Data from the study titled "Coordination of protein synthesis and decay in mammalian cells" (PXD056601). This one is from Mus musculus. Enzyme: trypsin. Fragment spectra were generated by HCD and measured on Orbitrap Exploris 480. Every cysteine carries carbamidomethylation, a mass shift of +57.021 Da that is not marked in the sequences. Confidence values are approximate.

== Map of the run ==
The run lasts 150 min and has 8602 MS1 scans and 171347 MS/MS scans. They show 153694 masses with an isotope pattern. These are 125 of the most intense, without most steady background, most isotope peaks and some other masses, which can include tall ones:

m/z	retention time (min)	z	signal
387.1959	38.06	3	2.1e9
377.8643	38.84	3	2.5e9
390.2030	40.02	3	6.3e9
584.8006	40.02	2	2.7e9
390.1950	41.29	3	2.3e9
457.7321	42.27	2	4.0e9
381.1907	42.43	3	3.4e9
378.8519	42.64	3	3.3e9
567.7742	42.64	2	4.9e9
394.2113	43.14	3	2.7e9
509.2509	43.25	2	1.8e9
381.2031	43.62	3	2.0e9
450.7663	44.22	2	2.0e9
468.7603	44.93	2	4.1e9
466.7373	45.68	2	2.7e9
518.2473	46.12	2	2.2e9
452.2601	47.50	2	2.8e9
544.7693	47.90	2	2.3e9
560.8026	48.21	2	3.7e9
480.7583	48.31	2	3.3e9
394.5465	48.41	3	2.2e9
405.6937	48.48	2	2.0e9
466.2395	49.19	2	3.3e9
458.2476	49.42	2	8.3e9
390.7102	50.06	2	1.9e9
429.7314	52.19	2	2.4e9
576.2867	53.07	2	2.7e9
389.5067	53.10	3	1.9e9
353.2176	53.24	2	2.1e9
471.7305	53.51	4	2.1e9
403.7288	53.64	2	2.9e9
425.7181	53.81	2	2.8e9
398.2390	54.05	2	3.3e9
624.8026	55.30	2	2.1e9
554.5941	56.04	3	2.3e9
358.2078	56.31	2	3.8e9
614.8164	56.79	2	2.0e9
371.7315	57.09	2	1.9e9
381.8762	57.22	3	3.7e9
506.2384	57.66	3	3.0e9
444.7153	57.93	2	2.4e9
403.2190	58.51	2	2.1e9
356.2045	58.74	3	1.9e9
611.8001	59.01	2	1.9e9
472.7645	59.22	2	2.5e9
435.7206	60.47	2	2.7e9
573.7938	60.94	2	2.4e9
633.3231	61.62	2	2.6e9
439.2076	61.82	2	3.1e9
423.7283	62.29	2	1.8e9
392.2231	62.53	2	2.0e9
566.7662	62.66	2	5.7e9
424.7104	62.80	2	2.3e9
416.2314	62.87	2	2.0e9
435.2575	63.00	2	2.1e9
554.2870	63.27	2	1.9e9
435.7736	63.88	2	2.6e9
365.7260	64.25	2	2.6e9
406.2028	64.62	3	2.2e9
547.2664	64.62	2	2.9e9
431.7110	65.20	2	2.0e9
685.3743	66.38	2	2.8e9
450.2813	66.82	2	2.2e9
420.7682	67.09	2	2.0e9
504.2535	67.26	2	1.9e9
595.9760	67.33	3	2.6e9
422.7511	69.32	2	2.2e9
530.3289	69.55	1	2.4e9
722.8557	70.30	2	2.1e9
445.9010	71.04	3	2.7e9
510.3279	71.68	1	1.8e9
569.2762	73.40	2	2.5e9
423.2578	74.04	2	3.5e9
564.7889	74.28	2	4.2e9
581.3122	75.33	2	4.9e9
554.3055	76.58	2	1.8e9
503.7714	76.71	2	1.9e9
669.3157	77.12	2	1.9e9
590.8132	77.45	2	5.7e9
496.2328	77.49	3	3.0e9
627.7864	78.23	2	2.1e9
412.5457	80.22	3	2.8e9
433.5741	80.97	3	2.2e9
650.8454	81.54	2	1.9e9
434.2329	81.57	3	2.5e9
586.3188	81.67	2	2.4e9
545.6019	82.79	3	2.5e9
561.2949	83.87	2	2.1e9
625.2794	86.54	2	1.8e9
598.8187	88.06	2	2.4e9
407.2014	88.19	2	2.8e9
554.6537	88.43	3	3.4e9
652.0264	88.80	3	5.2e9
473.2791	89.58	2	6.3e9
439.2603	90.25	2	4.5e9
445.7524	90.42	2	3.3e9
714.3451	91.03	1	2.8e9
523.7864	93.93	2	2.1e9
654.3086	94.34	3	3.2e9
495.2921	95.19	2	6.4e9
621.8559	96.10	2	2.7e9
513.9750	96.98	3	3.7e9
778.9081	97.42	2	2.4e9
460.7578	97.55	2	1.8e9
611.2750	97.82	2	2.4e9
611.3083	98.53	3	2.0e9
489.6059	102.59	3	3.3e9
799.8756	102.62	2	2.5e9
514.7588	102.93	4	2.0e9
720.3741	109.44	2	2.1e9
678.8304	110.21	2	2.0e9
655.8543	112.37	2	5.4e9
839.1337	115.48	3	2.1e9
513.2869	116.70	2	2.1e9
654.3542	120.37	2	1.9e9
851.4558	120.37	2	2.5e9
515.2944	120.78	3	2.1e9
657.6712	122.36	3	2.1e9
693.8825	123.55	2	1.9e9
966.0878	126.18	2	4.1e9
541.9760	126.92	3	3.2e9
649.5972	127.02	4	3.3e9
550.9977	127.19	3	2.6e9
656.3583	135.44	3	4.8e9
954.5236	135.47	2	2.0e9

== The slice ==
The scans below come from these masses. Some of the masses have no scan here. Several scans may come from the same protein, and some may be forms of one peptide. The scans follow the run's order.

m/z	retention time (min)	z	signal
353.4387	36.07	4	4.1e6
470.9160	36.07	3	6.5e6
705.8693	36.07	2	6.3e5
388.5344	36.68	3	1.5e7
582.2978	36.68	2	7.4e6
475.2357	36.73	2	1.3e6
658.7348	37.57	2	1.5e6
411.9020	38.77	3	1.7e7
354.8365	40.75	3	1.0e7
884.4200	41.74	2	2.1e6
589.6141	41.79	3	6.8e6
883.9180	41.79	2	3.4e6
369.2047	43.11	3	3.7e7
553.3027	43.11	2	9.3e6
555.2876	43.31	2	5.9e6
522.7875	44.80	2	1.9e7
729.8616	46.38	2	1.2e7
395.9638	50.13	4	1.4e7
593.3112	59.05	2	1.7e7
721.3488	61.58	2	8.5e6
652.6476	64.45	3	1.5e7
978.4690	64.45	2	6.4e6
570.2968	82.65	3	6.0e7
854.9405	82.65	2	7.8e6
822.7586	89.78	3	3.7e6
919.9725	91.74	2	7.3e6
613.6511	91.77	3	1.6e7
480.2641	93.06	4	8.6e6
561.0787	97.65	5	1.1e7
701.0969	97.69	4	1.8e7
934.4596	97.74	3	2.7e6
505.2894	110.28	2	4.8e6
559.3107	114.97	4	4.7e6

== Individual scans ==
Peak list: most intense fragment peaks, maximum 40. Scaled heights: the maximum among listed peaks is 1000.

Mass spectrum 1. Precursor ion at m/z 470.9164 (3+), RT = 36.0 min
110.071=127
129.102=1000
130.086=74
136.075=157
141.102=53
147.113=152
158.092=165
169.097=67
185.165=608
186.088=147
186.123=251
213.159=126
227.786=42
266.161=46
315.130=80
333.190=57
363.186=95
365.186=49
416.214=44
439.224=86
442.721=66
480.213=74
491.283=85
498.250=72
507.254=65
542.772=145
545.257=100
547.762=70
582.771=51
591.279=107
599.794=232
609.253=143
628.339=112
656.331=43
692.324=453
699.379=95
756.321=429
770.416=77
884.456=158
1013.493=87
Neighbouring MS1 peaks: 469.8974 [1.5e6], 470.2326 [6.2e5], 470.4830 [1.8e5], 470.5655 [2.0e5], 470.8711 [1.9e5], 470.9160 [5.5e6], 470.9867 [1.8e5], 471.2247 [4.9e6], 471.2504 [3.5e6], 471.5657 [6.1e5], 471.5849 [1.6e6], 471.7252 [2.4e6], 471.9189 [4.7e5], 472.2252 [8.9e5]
Assignments:
y1: 147.113
y3: 363.186
y4: 491.283
y5: 628.339
y6: 699.379
y7: 770.416
y8: 884.456
y9: 1013.493
y9^2: 507.254
y10^2: 542.772
y11^2: 599.794
y12^2: 656.331
b2: 213.159
y1-H2O: 129.102
y1-NH3: 130.086
y9-H2O^2: 498.250
y11-NH3^2: 591.279
a2: 185.165
NA-CO internal: 158.092
NA internal: 186.088
HK internal: 266.161
NAE internal: 315.130
H immonium: 110.071
Assignment: VINAENAAHKSEK (prob. 0.99)
Probable second peptide in the scan: GKFEDM(ox)AK/2 at m/z 471.22, with b2 186.123, b3 333.190, y3 365.186, y4 480.213, y5 609.253, y6 756.321

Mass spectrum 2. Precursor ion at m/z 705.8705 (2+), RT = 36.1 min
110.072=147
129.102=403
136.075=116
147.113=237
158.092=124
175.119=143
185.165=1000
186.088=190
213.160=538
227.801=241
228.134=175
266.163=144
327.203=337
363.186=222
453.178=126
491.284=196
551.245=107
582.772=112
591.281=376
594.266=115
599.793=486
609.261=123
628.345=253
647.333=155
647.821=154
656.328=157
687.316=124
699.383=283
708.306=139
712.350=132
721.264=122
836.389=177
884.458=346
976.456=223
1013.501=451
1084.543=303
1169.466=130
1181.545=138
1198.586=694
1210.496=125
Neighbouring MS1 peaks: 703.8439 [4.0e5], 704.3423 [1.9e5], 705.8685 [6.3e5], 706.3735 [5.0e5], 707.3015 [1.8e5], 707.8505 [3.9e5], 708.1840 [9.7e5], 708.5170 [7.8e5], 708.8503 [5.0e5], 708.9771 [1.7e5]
The same neutral mass as scan 1, in a different charge state and at about the same time. The peaks in common include scan 1's y3, y4, y5, y6, y8, y9, y11^2 and y12^2.
Assignments:
y1: 147.113
y3: 363.186
y4: 491.284
y5: 628.345
y6: 699.383
y8: 884.458
y9: 1013.501
y10: 1084.543
y11: 1198.586
y11^2: 599.793
y12^2: 656.328
b2: 213.160
b3: 327.203
b7: 712.350
y1-H2O: 129.102
y11-NH3: 1181.545
y11-NH3^2: 591.281
y12-H2O^2: 647.333
y12-NH3^2: 647.821
a2: 185.165
NA-CO internal: 158.092
NA internal: 186.088
IN internal: 228.134
HK internal: 266.163
H immonium: 110.072
Assignment: VINAENAAHKSEK (prob. 0.99)

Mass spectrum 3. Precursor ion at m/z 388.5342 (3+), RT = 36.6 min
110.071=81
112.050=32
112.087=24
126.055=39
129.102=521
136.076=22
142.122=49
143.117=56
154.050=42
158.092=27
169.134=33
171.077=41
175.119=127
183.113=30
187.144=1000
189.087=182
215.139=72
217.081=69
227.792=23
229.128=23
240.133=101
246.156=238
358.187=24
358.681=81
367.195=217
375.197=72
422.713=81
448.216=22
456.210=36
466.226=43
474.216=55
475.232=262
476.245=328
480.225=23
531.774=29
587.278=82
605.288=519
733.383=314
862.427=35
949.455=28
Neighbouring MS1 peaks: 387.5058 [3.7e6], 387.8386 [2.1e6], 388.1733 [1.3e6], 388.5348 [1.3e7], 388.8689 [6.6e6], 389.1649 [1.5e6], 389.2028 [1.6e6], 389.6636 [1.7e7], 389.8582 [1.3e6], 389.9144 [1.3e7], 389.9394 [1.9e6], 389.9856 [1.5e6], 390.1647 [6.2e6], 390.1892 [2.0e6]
Assignments:
y1: 175.119
y2: 246.156
y3: 375.197
y4: 476.245
y5: 605.288
y6: 733.383
y6^2: 367.195
y7: 862.427
y8: 949.455
y8^2: 475.232
y9^2: 531.774
b2: 215.139
y1-NH3: 158.092
y2-NH3: 229.128
y5-H2O: 587.278
y6-H2O^2: 358.187
y6-NH3^2: 358.681
y7-H2O^2: 422.713
y8-H2O^2: 466.226
a2: 187.144
SE-CO internal: 189.087
SE internal: 217.081
SEKE internal: 474.216
R-NH3 immonium: 112.087
Assignment: TLSEKETEAR (prob. 0.99)

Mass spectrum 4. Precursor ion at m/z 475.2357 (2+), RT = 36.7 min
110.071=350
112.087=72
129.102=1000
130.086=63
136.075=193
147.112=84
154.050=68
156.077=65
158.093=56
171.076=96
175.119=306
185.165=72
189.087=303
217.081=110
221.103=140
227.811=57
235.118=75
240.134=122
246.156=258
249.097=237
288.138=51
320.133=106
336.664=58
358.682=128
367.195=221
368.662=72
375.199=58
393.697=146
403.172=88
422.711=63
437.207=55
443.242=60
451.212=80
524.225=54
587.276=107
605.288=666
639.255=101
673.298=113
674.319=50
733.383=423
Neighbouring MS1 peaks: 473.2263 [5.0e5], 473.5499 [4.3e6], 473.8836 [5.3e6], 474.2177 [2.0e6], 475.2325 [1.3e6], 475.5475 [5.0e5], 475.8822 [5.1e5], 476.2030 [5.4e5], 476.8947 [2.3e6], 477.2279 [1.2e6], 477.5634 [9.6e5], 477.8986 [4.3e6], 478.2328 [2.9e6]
Against scan 3, this peptide measures about 214.12 Da lighter. The peaks in common include scan 3's y1, y2, y3, y5, y6 and y6^2.
Assignments:
y1: 175.119
y2: 246.156
y3: 375.199
y5: 605.288
y6: 733.383
y6^2: 367.195
b2: 217.081
b5^2: 288.138
y1-NH3: 158.093
y5-H2O: 587.276
y6-NH3^2: 358.682
y7-H2O^2: 422.711
a2: 189.087
R-NH3 immonium: 112.087
Assignment: SEKETEAR (prob. 0.98)

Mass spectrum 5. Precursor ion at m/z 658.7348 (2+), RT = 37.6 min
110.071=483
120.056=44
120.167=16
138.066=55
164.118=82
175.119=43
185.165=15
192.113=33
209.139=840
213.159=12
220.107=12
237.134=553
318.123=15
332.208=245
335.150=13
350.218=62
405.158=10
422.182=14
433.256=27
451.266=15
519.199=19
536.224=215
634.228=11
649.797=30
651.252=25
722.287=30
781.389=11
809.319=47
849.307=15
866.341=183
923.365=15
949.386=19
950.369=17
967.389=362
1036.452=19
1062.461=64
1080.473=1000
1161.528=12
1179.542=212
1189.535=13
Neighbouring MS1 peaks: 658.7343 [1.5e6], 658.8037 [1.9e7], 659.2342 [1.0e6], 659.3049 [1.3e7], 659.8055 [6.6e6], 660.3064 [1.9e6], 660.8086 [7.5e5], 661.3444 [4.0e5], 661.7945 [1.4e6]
Assignments: no ion series assigned
Assignment: no peptide assigned
Seems to contain ions of: HVLTGSADNSCR/2 at m/z 658.80, with y1 175.119, b2 237.134, y2 335.150, b3 350.218, y3 422.182, b4 451.266, y4 536.224, y5 651.252, y6 722.287, b8 781.389, y7 809.319, y8 866.341, y9 967.389, y10 1080.473, y11 1179.542

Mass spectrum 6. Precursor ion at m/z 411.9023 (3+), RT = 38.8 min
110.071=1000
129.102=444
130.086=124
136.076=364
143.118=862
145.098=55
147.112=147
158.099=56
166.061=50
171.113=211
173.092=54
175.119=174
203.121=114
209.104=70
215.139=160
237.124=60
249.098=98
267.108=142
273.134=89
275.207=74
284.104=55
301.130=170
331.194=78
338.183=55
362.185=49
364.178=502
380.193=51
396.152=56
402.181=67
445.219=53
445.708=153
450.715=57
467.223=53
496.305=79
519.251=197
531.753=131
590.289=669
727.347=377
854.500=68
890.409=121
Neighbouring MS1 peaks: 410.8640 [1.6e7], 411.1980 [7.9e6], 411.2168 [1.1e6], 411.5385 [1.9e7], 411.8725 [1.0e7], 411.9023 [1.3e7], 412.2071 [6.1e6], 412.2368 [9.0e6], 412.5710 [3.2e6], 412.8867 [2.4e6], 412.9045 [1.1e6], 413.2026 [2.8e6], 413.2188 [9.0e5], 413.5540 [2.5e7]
Assignments:
y1: 147.112
y2: 275.207
y7: 854.500
y8^3: 331.194
b3: 380.193
y1-H2O: 129.102
y1-NH3: 130.086
b3-H2O: 362.185
a2: 215.139
ISH internal: 338.183
EHE internal: 396.152
HEIS internal: 467.223
H immonium: 110.071
Assignment: LEHEISHLKK (prob. 0.90)
Probable second peptide in the scan: AVATYHANTER/3 at m/z 411.54, with b2 171.113, y1 175.119, y4 519.251, y5 590.289, y6 727.347, y7 890.409

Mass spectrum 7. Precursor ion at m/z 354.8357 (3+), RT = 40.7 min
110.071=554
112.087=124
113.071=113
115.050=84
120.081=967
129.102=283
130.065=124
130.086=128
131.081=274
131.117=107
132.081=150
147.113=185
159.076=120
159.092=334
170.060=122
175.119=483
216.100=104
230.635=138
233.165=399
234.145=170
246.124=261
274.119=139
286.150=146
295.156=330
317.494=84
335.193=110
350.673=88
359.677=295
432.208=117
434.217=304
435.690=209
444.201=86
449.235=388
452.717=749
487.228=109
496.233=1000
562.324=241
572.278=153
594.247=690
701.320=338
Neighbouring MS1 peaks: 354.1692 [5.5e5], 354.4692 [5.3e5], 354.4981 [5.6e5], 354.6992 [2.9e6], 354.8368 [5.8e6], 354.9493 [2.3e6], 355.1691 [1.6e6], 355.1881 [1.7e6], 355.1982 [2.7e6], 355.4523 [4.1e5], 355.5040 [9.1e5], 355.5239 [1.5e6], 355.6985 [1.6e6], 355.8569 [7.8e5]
Assignments:
y1: 175.119
y3^2: 230.635
y4^2: 295.156
y5^2: 359.677
y6^2: 452.717
y7^2: 496.233
b2: 159.076
y2-H2O: 286.150
y4-NH3: 572.278
y5-NH3: 701.320
y5-H2O^2: 350.673
y6-NH3^2: 444.201
y7-H2O^2: 487.228
b7-H2O^2: 435.690
a2: 131.081
SW-CO internal: 246.124
SW internal: 274.119
R-NH3 immonium: 112.087
W immonium: 159.092
Assignment: ASWEERER (prob. 0.99)

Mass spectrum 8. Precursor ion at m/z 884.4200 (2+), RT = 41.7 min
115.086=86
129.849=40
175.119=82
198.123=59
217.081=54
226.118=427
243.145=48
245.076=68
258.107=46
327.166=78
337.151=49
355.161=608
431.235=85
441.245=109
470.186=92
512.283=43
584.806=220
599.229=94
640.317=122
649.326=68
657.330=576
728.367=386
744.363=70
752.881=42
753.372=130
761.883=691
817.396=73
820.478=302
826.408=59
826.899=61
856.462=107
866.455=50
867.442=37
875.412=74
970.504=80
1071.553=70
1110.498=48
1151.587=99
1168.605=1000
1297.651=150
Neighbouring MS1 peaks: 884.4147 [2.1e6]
Assignments:
y1: 175.119
y3: 431.235
y5: 657.330
y6: 728.367
y7: 856.462
y8: 970.504
y9: 1071.553
y10: 1168.605
y10^2: 584.806
y11: 1297.651
y11^2: 649.326
y13^2: 761.883
y14^2: 826.408
b2: 245.076
b4: 470.186
b5: 599.229
b10: 1110.498
y10-NH3: 1151.587
y13-H2O^2: 752.881
y13-NH3^2: 753.372
y14-H2O^2: 817.396
a2: 217.081
PQ-CO internal: 198.123
PQ internal: 226.118
NK internal: 243.145
QE internal: 258.107
EPQ-H2O internal: 337.151
EPQ internal: 355.161
PTNK internal: 441.245
PTNKA internal: 512.283
Assignment: DEPQEPTNKAPEQQR picked at isotope +1 (prob. 0.99)

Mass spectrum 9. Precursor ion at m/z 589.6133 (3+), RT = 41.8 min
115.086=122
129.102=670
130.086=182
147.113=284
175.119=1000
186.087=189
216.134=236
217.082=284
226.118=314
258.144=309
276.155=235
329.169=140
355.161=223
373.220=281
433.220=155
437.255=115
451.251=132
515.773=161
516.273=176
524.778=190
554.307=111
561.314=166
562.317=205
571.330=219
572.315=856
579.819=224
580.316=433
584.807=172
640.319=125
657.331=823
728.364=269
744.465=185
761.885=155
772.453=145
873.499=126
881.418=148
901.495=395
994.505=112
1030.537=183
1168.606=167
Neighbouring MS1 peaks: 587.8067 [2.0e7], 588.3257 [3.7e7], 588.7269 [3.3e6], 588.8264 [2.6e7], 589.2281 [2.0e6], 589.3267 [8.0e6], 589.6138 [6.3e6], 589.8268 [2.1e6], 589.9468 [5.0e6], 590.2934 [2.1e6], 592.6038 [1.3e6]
Assignments:
y1: 175.119
y5: 657.331
y5^2: 329.169
y6: 728.364
y10: 1168.606
y10^2: 584.807
y13^2: 761.885
y11-H2O^2: 640.319
a2: 217.082
EPQ internal: 355.161
Assignment: DEPQEPTNKAPEQQR (prob. 0.90)

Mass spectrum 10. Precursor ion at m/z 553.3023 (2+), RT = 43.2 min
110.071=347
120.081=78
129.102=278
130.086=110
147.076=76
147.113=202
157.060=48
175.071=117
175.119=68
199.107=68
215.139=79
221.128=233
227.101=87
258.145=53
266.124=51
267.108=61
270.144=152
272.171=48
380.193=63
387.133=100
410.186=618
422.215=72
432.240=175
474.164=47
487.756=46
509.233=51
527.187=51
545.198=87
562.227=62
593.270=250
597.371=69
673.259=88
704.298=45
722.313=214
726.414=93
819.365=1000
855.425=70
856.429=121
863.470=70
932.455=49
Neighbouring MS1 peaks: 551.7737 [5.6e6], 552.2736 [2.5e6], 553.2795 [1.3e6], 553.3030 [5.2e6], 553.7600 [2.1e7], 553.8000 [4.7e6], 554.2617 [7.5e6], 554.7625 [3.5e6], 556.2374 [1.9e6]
Relative to scan 6, the neutral mass is about 128.10 Da lighter. Recurring here: that scan's b3 and y1. Moved by the same mass: scan 6's y7 to 726.414 (y6 here).
Assignments:
y1: 147.113
y5: 597.371
y6: 726.414
y7: 863.470
y7^2: 432.240
b3: 380.193
b4: 509.233
y1-H2O: 129.102
y1-NH3: 130.086
y8-H2O^2: 487.756
a2: 215.139
H immonium: 110.071
Assignment: LEHEISHLK (prob. 0.99)
Probable second peptide in the scan: SSLPECSAQK/2 at m/z 553.76, with b2 175.071, y5 593.270, y6 722.313, y7 819.365, y8 932.455

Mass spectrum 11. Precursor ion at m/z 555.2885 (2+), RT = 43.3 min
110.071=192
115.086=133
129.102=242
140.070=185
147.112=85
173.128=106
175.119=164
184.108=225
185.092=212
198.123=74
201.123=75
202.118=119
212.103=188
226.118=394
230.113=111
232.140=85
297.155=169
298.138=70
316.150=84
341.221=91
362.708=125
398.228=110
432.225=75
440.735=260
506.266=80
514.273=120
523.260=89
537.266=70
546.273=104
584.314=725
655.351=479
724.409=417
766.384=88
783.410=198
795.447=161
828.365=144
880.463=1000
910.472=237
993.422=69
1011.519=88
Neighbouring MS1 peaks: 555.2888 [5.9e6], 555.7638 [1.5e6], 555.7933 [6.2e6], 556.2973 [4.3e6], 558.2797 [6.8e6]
Assignments:
y1: 175.119
y5: 584.314
y6: 655.351
y7: 783.410
y8: 880.463
y8^2: 440.735
b2: 230.113
y7-NH3: 766.384
y8-NH3^2: 432.225
b2-H2O: 212.103
a2: 202.118
SP internal: 185.092
PQ-CO internal: 198.123
PQ internal: 226.118
PQA internal: 297.155
Assignment: QTPQAPQSPR (prob. 0.99)

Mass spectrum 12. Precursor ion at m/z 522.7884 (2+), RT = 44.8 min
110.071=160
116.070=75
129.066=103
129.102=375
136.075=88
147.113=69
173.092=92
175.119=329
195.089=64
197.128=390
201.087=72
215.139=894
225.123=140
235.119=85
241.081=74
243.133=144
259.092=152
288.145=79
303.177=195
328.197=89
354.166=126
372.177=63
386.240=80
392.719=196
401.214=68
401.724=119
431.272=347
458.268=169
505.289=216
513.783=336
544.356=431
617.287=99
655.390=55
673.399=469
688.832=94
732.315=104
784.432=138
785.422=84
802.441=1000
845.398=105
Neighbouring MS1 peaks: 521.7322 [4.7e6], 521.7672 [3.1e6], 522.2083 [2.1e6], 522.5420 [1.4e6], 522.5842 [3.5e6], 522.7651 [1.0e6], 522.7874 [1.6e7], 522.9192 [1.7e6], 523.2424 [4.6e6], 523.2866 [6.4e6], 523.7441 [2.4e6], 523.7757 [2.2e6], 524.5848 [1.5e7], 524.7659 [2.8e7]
Assignments:
y1: 175.119
y2: 303.177
y3: 431.272
y4: 544.356
y5: 673.399
y6: 802.441
y6^2: 401.724
y7^2: 458.268
b2: 243.133
b3: 372.177
y5-H2O: 655.390
y5-H2O^2: 328.197
y6-H2O: 784.432
y6-H2O^2: 392.719
b2-H2O: 225.123
b3-H2O: 354.166
a2: 215.139
precursor-H2O^2: 513.783
EE-H2O internal: 241.081
EE internal: 259.092
Assignment: EIEELKQR (prob. 0.99)

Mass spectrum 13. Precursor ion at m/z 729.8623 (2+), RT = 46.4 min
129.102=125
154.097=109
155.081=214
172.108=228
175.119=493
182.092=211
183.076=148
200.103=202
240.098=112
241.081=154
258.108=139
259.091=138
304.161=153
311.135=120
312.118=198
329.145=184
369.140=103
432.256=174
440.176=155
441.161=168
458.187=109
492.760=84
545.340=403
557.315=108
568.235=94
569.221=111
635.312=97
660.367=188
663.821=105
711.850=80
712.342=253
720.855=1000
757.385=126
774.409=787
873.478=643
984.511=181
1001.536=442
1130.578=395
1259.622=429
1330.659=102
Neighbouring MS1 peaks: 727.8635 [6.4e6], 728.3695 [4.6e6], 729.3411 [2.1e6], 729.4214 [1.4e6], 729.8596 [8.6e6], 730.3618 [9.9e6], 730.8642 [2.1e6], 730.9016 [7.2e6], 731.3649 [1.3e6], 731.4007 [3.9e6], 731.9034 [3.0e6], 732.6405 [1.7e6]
Assignments:
y1: 175.119
y2: 304.161
y3: 432.256
y4: 545.340
y5: 660.367
y6: 774.409
y7: 873.478
y8: 1001.536
y9: 1130.578
y10: 1259.622
y11: 1330.659
b2: 200.103
b3: 329.145
b4: 458.187
y6-NH3: 757.385
y8-NH3: 984.511
y8-NH3^2: 492.760
b2-H2O: 182.092
b2-NH3: 183.076
b3-H2O: 311.135
b3-NH3: 312.118
b4-H2O: 440.176
b4-NH3: 441.161
b5-H2O: 568.235
b5-NH3: 569.221
a2: 172.108
precursor-H2O^2: 720.855
EQ-H2O internal: 240.098
EE-H2O internal: 241.081
EQ internal: 258.108
EE internal: 259.091
Assignment: QAEEQVNDLKER (prob. 0.99)

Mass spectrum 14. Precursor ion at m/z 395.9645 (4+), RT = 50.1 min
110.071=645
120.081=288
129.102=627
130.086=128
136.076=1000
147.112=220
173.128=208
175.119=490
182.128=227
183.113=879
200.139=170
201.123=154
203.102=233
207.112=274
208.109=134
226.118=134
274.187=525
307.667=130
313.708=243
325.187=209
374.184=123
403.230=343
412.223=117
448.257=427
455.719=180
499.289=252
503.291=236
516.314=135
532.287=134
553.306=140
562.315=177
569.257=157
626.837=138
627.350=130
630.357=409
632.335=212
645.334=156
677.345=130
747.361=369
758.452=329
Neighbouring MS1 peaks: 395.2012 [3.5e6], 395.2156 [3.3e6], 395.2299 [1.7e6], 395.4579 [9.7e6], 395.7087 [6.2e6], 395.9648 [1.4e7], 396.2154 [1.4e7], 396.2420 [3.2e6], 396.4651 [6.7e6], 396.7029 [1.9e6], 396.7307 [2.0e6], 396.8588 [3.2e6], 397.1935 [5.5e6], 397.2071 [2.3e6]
Assignments:
y1: 175.119
y2: 274.187
y3: 403.230
y4: 516.314
y5: 630.357
y6: 758.452
y7^2: 448.257
y9^2: 562.315
y10^2: 626.837
y4-NH3: 499.289
y9-H2O^2: 553.306
b5-H2O: 569.257
b11-H2O^2: 645.334
a2: 200.139
VT-CO internal: 173.128
VT-H2O internal: 183.113
VT internal: 201.123
H immonium: 110.071
Assignment: QVTEEVHKNIEVR (prob. 0.99)

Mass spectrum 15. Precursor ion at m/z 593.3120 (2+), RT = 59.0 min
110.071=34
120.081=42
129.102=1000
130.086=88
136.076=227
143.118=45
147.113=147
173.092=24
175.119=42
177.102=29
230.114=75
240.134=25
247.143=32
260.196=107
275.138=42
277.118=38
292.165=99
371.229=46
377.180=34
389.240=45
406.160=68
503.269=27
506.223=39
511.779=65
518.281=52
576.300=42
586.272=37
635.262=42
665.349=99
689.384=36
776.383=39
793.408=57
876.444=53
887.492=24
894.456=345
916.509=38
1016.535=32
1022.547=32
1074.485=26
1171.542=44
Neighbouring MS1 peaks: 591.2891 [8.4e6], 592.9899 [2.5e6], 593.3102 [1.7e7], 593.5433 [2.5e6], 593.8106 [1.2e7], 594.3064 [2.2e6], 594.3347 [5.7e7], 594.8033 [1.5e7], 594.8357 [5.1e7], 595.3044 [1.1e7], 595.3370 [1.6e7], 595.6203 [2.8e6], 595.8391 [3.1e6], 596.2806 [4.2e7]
Assignments:
y1: 147.113
y2: 260.196
y3: 389.240
y4: 518.281
y5: 665.349
y6: 793.408
y7: 894.456
y8: 1022.547
y8^2: 511.779
b2: 292.165
y1-H2O: 129.102
y1-NH3: 130.086
y3-H2O: 371.229
y6-NH3: 776.383
y7-H2O: 876.444
b2-NH3: 275.138
TQ internal: 230.114
FE internal: 277.118
TQF internal: 377.180
FEE internal: 406.160
TQFE internal: 506.223
F immonium: 120.081
Y immonium: 136.076
Assignment: YKTQFEELK (prob. 0.99)

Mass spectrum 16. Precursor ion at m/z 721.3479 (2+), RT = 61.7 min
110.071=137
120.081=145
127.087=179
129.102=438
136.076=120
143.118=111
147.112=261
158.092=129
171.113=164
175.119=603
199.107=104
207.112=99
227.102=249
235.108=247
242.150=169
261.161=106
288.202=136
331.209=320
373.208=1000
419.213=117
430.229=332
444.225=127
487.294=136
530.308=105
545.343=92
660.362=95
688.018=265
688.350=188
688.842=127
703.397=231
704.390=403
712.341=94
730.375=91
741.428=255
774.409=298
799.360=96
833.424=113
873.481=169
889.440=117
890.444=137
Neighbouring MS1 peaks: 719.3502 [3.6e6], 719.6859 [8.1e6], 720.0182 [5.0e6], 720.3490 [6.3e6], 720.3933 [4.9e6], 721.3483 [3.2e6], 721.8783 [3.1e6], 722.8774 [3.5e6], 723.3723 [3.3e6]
Relative to scan 13, this peptide measures about 17.03 Da lighter. The peaks in common include that scan's y1, y4, y5, y6 and y7.
Assignments:
y1: 175.119
y4: 545.343
y5: 660.362
y6: 774.409
y7: 873.481
y1-NH3: 158.092
precursor-H2O^2: 712.341
Assignment: (pyro)-QAEEQVNDLKER (prob. 0.90)

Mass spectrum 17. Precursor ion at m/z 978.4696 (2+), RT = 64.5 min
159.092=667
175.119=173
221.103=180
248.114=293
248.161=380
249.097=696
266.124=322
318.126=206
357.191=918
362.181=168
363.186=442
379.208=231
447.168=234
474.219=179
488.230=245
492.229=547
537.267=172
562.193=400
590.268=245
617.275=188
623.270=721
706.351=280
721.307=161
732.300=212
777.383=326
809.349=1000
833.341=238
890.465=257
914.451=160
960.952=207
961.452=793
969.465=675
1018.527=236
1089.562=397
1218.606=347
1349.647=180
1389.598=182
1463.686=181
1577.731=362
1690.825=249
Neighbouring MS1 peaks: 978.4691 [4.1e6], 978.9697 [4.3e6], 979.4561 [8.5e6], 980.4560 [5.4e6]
Assignments:
y1: 175.119
y6: 706.351
y7: 777.383
y8: 890.465
y9: 1018.527
y10: 1089.562
y11: 1218.606
y12: 1349.647
y13: 1463.686
y14: 1577.731
y15: 1690.825
b2: 266.124
b3: 379.208
b2-H2O: 248.114
b2-NH3: 249.097
b3-NH3: 362.181
b5-NH3: 590.268
b6-NH3: 721.307
precursor-H2O^2: 969.465
Assignment: QHLNNMEAQLASQSTQR (prob. 0.99)

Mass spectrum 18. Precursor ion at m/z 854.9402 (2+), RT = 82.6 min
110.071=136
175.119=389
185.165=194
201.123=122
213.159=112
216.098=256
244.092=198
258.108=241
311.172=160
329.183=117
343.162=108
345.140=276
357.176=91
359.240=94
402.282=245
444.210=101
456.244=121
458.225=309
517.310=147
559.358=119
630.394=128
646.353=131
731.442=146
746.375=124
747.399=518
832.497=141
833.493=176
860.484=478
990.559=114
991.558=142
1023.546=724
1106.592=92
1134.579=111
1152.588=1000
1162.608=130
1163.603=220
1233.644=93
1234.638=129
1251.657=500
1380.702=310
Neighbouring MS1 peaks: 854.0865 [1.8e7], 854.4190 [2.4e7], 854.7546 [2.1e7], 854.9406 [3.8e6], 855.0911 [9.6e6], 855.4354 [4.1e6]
Assignments:
y1: 175.119
y3: 402.282
y4: 517.310
y5: 646.353
y6: 747.399
y7: 860.484
y8: 1023.546
y9: 1152.588
y10: 1251.657
y11: 1380.702
b2: 201.123
b3: 329.183
b4: 458.225
y9-H2O: 1134.579
y10-H2O: 1233.644
y10-NH3: 1234.638
y12-NH3^2: 746.375
b3-H2O: 311.172
SQ internal: 216.098
QE internal: 258.108
SQE internal: 345.140
QEV internal: 357.176
SQEV internal: 444.210
Assignment: LSQEVEYLTEDVKR (prob. 0.99)

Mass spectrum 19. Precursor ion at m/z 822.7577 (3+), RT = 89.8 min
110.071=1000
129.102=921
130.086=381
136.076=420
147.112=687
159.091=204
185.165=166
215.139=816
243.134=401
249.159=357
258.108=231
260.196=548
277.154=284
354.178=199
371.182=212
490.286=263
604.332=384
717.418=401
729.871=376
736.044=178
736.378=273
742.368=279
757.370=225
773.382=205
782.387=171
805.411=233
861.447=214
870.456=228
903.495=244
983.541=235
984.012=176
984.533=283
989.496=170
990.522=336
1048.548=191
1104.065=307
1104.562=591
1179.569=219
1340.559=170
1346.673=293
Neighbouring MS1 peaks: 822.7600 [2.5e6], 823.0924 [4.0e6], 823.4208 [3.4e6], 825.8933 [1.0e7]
Assignments:
y1: 147.112
y2: 260.196
y4: 490.286
y5: 604.332
y6: 717.418
y7: 903.495
y8: 990.522
y9: 1104.562
y11: 1346.673
y12^2: 742.368
y16^2: 984.012
y17^2: 1048.548
b2: 243.134
b6: 757.370
b7: 870.456
b8: 983.541
b13^2: 782.387
y1-H2O: 129.102
y1-NH3: 130.086
y18-NH3^2: 1104.065
b12-H2O^2: 729.871
b13-H2O^2: 773.382
a2: 215.139
EQ internal: 258.108
H immonium: 110.071
W immonium: 159.091
Assignment: LEQEKELLHNQNSWLNTELK (prob. 0.99)

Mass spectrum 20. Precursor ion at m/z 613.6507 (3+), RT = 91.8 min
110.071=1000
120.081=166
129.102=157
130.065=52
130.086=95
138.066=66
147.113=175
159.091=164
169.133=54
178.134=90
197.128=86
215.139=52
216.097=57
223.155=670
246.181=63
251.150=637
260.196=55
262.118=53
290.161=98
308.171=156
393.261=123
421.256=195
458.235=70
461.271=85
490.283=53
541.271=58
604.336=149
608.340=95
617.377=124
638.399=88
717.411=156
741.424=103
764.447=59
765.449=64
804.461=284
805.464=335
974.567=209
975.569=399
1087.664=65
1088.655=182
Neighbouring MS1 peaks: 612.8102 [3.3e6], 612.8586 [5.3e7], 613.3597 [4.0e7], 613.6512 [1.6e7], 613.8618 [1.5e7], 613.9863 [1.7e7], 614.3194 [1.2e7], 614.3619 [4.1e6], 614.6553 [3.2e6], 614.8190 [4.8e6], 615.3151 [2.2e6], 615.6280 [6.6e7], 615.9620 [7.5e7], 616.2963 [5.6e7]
Relative to scan 19, this peptide measures about 627.32 Da lighter. The peaks in common include that scan's y1, y2, y4, y5 and y6.
Assignments:
y1: 147.113
y2: 260.196
y4: 490.283
y5: 604.336
y6: 717.411
y1-H2O: 129.102
y1-NH3: 130.086
a2: 215.139
H immonium: 110.071
W immonium: 159.091
Assignment: ELLHNQNSWLNTELK (prob. 0.90)
Probable second peptide in the scan: HLGLPVFNTVK/2 at m/z 612.86, with y2 246.181, b2 251.150, b3 308.171, b4 421.256, y4 461.271, y5 608.340, b6 617.377, b7 764.447, y7 804.461, y9 974.567

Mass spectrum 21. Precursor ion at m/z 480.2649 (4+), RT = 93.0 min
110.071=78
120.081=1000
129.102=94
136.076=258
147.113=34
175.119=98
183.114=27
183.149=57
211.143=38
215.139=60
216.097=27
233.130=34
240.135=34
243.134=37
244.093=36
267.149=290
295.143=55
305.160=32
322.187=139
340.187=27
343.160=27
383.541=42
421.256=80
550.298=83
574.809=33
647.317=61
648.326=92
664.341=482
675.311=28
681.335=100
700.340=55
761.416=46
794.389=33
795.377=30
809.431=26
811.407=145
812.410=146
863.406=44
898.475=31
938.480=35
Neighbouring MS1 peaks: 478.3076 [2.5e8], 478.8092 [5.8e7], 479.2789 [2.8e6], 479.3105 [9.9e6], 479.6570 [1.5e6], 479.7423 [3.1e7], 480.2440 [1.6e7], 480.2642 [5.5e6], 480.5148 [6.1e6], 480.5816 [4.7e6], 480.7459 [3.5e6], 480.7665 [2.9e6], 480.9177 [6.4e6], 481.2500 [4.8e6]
Assignments:
y1: 147.113
y1-H2O: 129.102
H immonium: 110.071
Assignment: LNSQIEKLEHEISHLK (prob. 0.60) / other (prob. 0.40)

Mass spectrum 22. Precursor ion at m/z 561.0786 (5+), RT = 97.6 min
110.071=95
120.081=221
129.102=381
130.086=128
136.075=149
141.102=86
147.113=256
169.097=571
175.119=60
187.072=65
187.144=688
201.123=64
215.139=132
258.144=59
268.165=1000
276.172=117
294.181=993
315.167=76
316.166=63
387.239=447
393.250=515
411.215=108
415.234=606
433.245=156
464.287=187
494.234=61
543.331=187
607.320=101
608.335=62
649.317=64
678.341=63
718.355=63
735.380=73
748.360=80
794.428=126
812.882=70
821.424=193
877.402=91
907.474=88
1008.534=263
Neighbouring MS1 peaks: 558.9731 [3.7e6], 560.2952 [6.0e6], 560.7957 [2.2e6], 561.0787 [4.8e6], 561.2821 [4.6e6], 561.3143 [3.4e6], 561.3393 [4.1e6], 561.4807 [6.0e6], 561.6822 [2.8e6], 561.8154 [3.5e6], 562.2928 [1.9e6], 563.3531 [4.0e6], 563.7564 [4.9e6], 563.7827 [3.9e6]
Assignments:
y1: 147.113
y5: 649.317
y12^2: 748.360
y13^2: 812.882
y14^2: 877.402
b2: 215.139
b18^3: 718.355
y1-H2O: 129.102
y1-NH3: 130.086
y2-H2O: 258.144
a2: 187.144
H immonium: 110.071
Assignment: TIQDHLLQVEESKDQMEKEMLEK (prob. 0.90)

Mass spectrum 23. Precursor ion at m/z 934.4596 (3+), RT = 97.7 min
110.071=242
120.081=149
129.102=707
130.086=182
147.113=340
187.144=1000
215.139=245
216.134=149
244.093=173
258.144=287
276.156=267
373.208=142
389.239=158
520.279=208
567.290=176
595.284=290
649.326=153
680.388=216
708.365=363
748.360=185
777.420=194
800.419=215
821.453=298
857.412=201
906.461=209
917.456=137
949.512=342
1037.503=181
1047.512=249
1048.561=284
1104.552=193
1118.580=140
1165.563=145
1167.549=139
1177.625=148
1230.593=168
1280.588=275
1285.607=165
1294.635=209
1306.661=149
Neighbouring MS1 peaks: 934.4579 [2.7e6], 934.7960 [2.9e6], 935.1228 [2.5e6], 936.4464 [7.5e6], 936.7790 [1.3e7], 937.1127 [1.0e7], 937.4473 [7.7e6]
Same neutral mass as scan 22, at another charge and at about the same time. Shared peaks include scan 22's b2, y1, y5 and y12^2.
Assignments:
y1: 147.113
y2: 276.156
y3: 389.239
y4: 520.279
y5: 649.326
y6: 777.420
y7: 906.461
y8: 1037.503
y9: 1165.563
y10: 1280.588
y12^2: 748.360
y17^2: 1047.512
b2: 215.139
b5: 595.284
b6: 708.365
b7: 821.453
b8: 949.512
b10: 1177.625
b11: 1306.661
y1-H2O: 129.102
y1-NH3: 130.086
y2-H2O: 258.144
y21-NH3^2: 1285.607
a2: 187.144
a5: 567.290
SK internal: 216.134
QD internal: 244.093
H immonium: 110.071
Assignment: TIQDHLLQVEESKDQMEKEMLEK (prob. 0.99)

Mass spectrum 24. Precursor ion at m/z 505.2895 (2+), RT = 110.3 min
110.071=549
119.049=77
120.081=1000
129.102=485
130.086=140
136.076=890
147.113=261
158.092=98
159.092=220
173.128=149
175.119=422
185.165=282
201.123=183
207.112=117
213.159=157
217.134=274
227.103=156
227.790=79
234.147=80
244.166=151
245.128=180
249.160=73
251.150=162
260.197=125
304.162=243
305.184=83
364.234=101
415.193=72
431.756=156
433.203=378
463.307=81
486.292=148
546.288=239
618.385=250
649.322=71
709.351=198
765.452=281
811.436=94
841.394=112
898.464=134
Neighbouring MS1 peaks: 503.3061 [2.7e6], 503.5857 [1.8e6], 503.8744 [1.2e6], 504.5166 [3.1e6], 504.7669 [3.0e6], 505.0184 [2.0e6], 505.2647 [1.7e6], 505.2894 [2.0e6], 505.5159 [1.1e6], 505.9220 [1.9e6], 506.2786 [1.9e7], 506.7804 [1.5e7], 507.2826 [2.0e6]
Assignments:
y1: 147.113
y2: 234.147
y3: 305.184
y6: 618.385
y7: 765.452
y8^2: 431.756
b2: 245.128
y1-H2O: 129.102
y1-NH3: 130.086
y4-NH3^2: 201.123
a2: 217.134
F immonium: 120.081
Assignment: FPFISLASK (prob. 0.99)

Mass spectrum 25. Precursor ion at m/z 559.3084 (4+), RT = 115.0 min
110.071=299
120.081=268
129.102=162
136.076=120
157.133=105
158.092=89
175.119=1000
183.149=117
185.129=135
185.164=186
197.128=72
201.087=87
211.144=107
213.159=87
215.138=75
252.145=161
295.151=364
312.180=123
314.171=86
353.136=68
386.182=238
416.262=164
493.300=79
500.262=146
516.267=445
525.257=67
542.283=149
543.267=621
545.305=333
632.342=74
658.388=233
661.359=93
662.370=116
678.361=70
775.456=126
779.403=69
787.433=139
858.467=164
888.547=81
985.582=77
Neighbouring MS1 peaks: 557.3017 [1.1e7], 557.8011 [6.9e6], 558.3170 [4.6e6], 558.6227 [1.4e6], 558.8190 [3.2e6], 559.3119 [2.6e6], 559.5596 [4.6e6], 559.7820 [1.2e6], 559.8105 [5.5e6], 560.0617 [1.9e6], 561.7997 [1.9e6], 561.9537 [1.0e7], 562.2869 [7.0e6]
Assignments:
y1: 175.119
y3: 416.262
y4: 545.305
y5: 658.388
y6: 787.433
y7: 858.467
b2: 185.129
b3: 314.171
b11^2: 632.342
y1-NH3: 158.092
a2: 157.133
H immonium: 110.071
Assignment: IAELQHKLENSLAELEQLR (prob. 0.99)

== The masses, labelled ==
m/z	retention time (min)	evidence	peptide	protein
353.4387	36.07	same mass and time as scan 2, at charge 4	VINAENAAHKSEK	Sipa1l1 (or a close relative)
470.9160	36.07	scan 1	VINAENAAHKSEK	Sipa1l1 (or a close relative)
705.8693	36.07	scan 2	VINAENAAHKSEK	Sipa1l1 (or a close relative)
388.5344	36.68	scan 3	TLSEKETEAR	Tpr
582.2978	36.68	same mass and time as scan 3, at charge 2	TLSEKETEAR	Tpr
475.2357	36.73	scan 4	SEKETEAR	Tpr
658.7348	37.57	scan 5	unknown	-
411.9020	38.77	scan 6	LEHEISHLKK	Tpr
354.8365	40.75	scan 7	ASWEERER	Tpr
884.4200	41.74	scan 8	DEPQEPTNKAPEQQR picked at isotope +1	Tpr
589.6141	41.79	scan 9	DEPQEPTNKAPEQQR	Tpr
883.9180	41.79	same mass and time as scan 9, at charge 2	DEPQEPTNKAPEQQR	Tpr
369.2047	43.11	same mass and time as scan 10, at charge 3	LEHEISHLK	Tpr
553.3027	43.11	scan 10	LEHEISHLK	Tpr
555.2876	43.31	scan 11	QTPQAPQSPR	Tpr
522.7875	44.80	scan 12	EIEELKQR	Tpr
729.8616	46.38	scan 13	QAEEQVNDLKER	Tpr
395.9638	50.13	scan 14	QVTEEVHKNIEVR	Tpr
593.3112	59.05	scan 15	YKTQFEELK	Tpr
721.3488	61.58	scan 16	(pyro)-QAEEQVNDLKER	Tpr
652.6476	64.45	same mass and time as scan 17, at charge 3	QHLNNMEAQLASQSTQR	Tpr
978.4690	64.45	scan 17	QHLNNMEAQLASQSTQR	Tpr
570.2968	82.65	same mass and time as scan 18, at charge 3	LSQEVEYLTEDVKR	Tpr
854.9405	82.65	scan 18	LSQEVEYLTEDVKR	Tpr
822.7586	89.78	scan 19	LEQEKELLHNQNSWLNTELK	Tpr
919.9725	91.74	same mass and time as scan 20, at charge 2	ELLHNQNSWLNTELK	Tpr
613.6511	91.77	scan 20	ELLHNQNSWLNTELK	Tpr
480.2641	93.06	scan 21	LNSQIEKLEHEISHLK (uncertain)	Tpr, if the peptide is right
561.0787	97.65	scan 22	TIQDHLLQVEESKDQMEKEMLEK	Tpr
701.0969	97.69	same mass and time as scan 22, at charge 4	TIQDHLLQVEESKDQMEKEMLEK	Tpr
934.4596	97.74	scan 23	TIQDHLLQVEESKDQMEKEMLEK	Tpr
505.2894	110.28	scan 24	FPFISLASK	Sipa1l1
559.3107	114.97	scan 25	IAELQHKLENSLAELEQLR	Tpr

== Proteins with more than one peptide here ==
- Scans 1, 2 and 24: 2 peptides of Signal-induced proliferation-associated 1-like protein 1 (Sipa1l1, Q8C0T5). These scans cover residues 788-800 and 832-840 of its 1782 residues. 1 of the peptides could also come from a close relative.
- Scans 3, 4, 6, 7, 8, 9, 10, 11, 12, 13, 14, 15, 16, 17, 18, 19, 20, 22, 23 and 25: 17 peptides of Nucleoprotein TPR (Tpr, F6ZDS4). These scans cover residues 208-221, 257-276, 397-419, 650-668, 918-927, 980-996, 1017-1028, 1055-1067, 1203-1210, 1515-1523, 1577-1586, 1647-1654, 1699-1713 and 2134-2143 of its 2431 residues. Scan 21 may belong here too.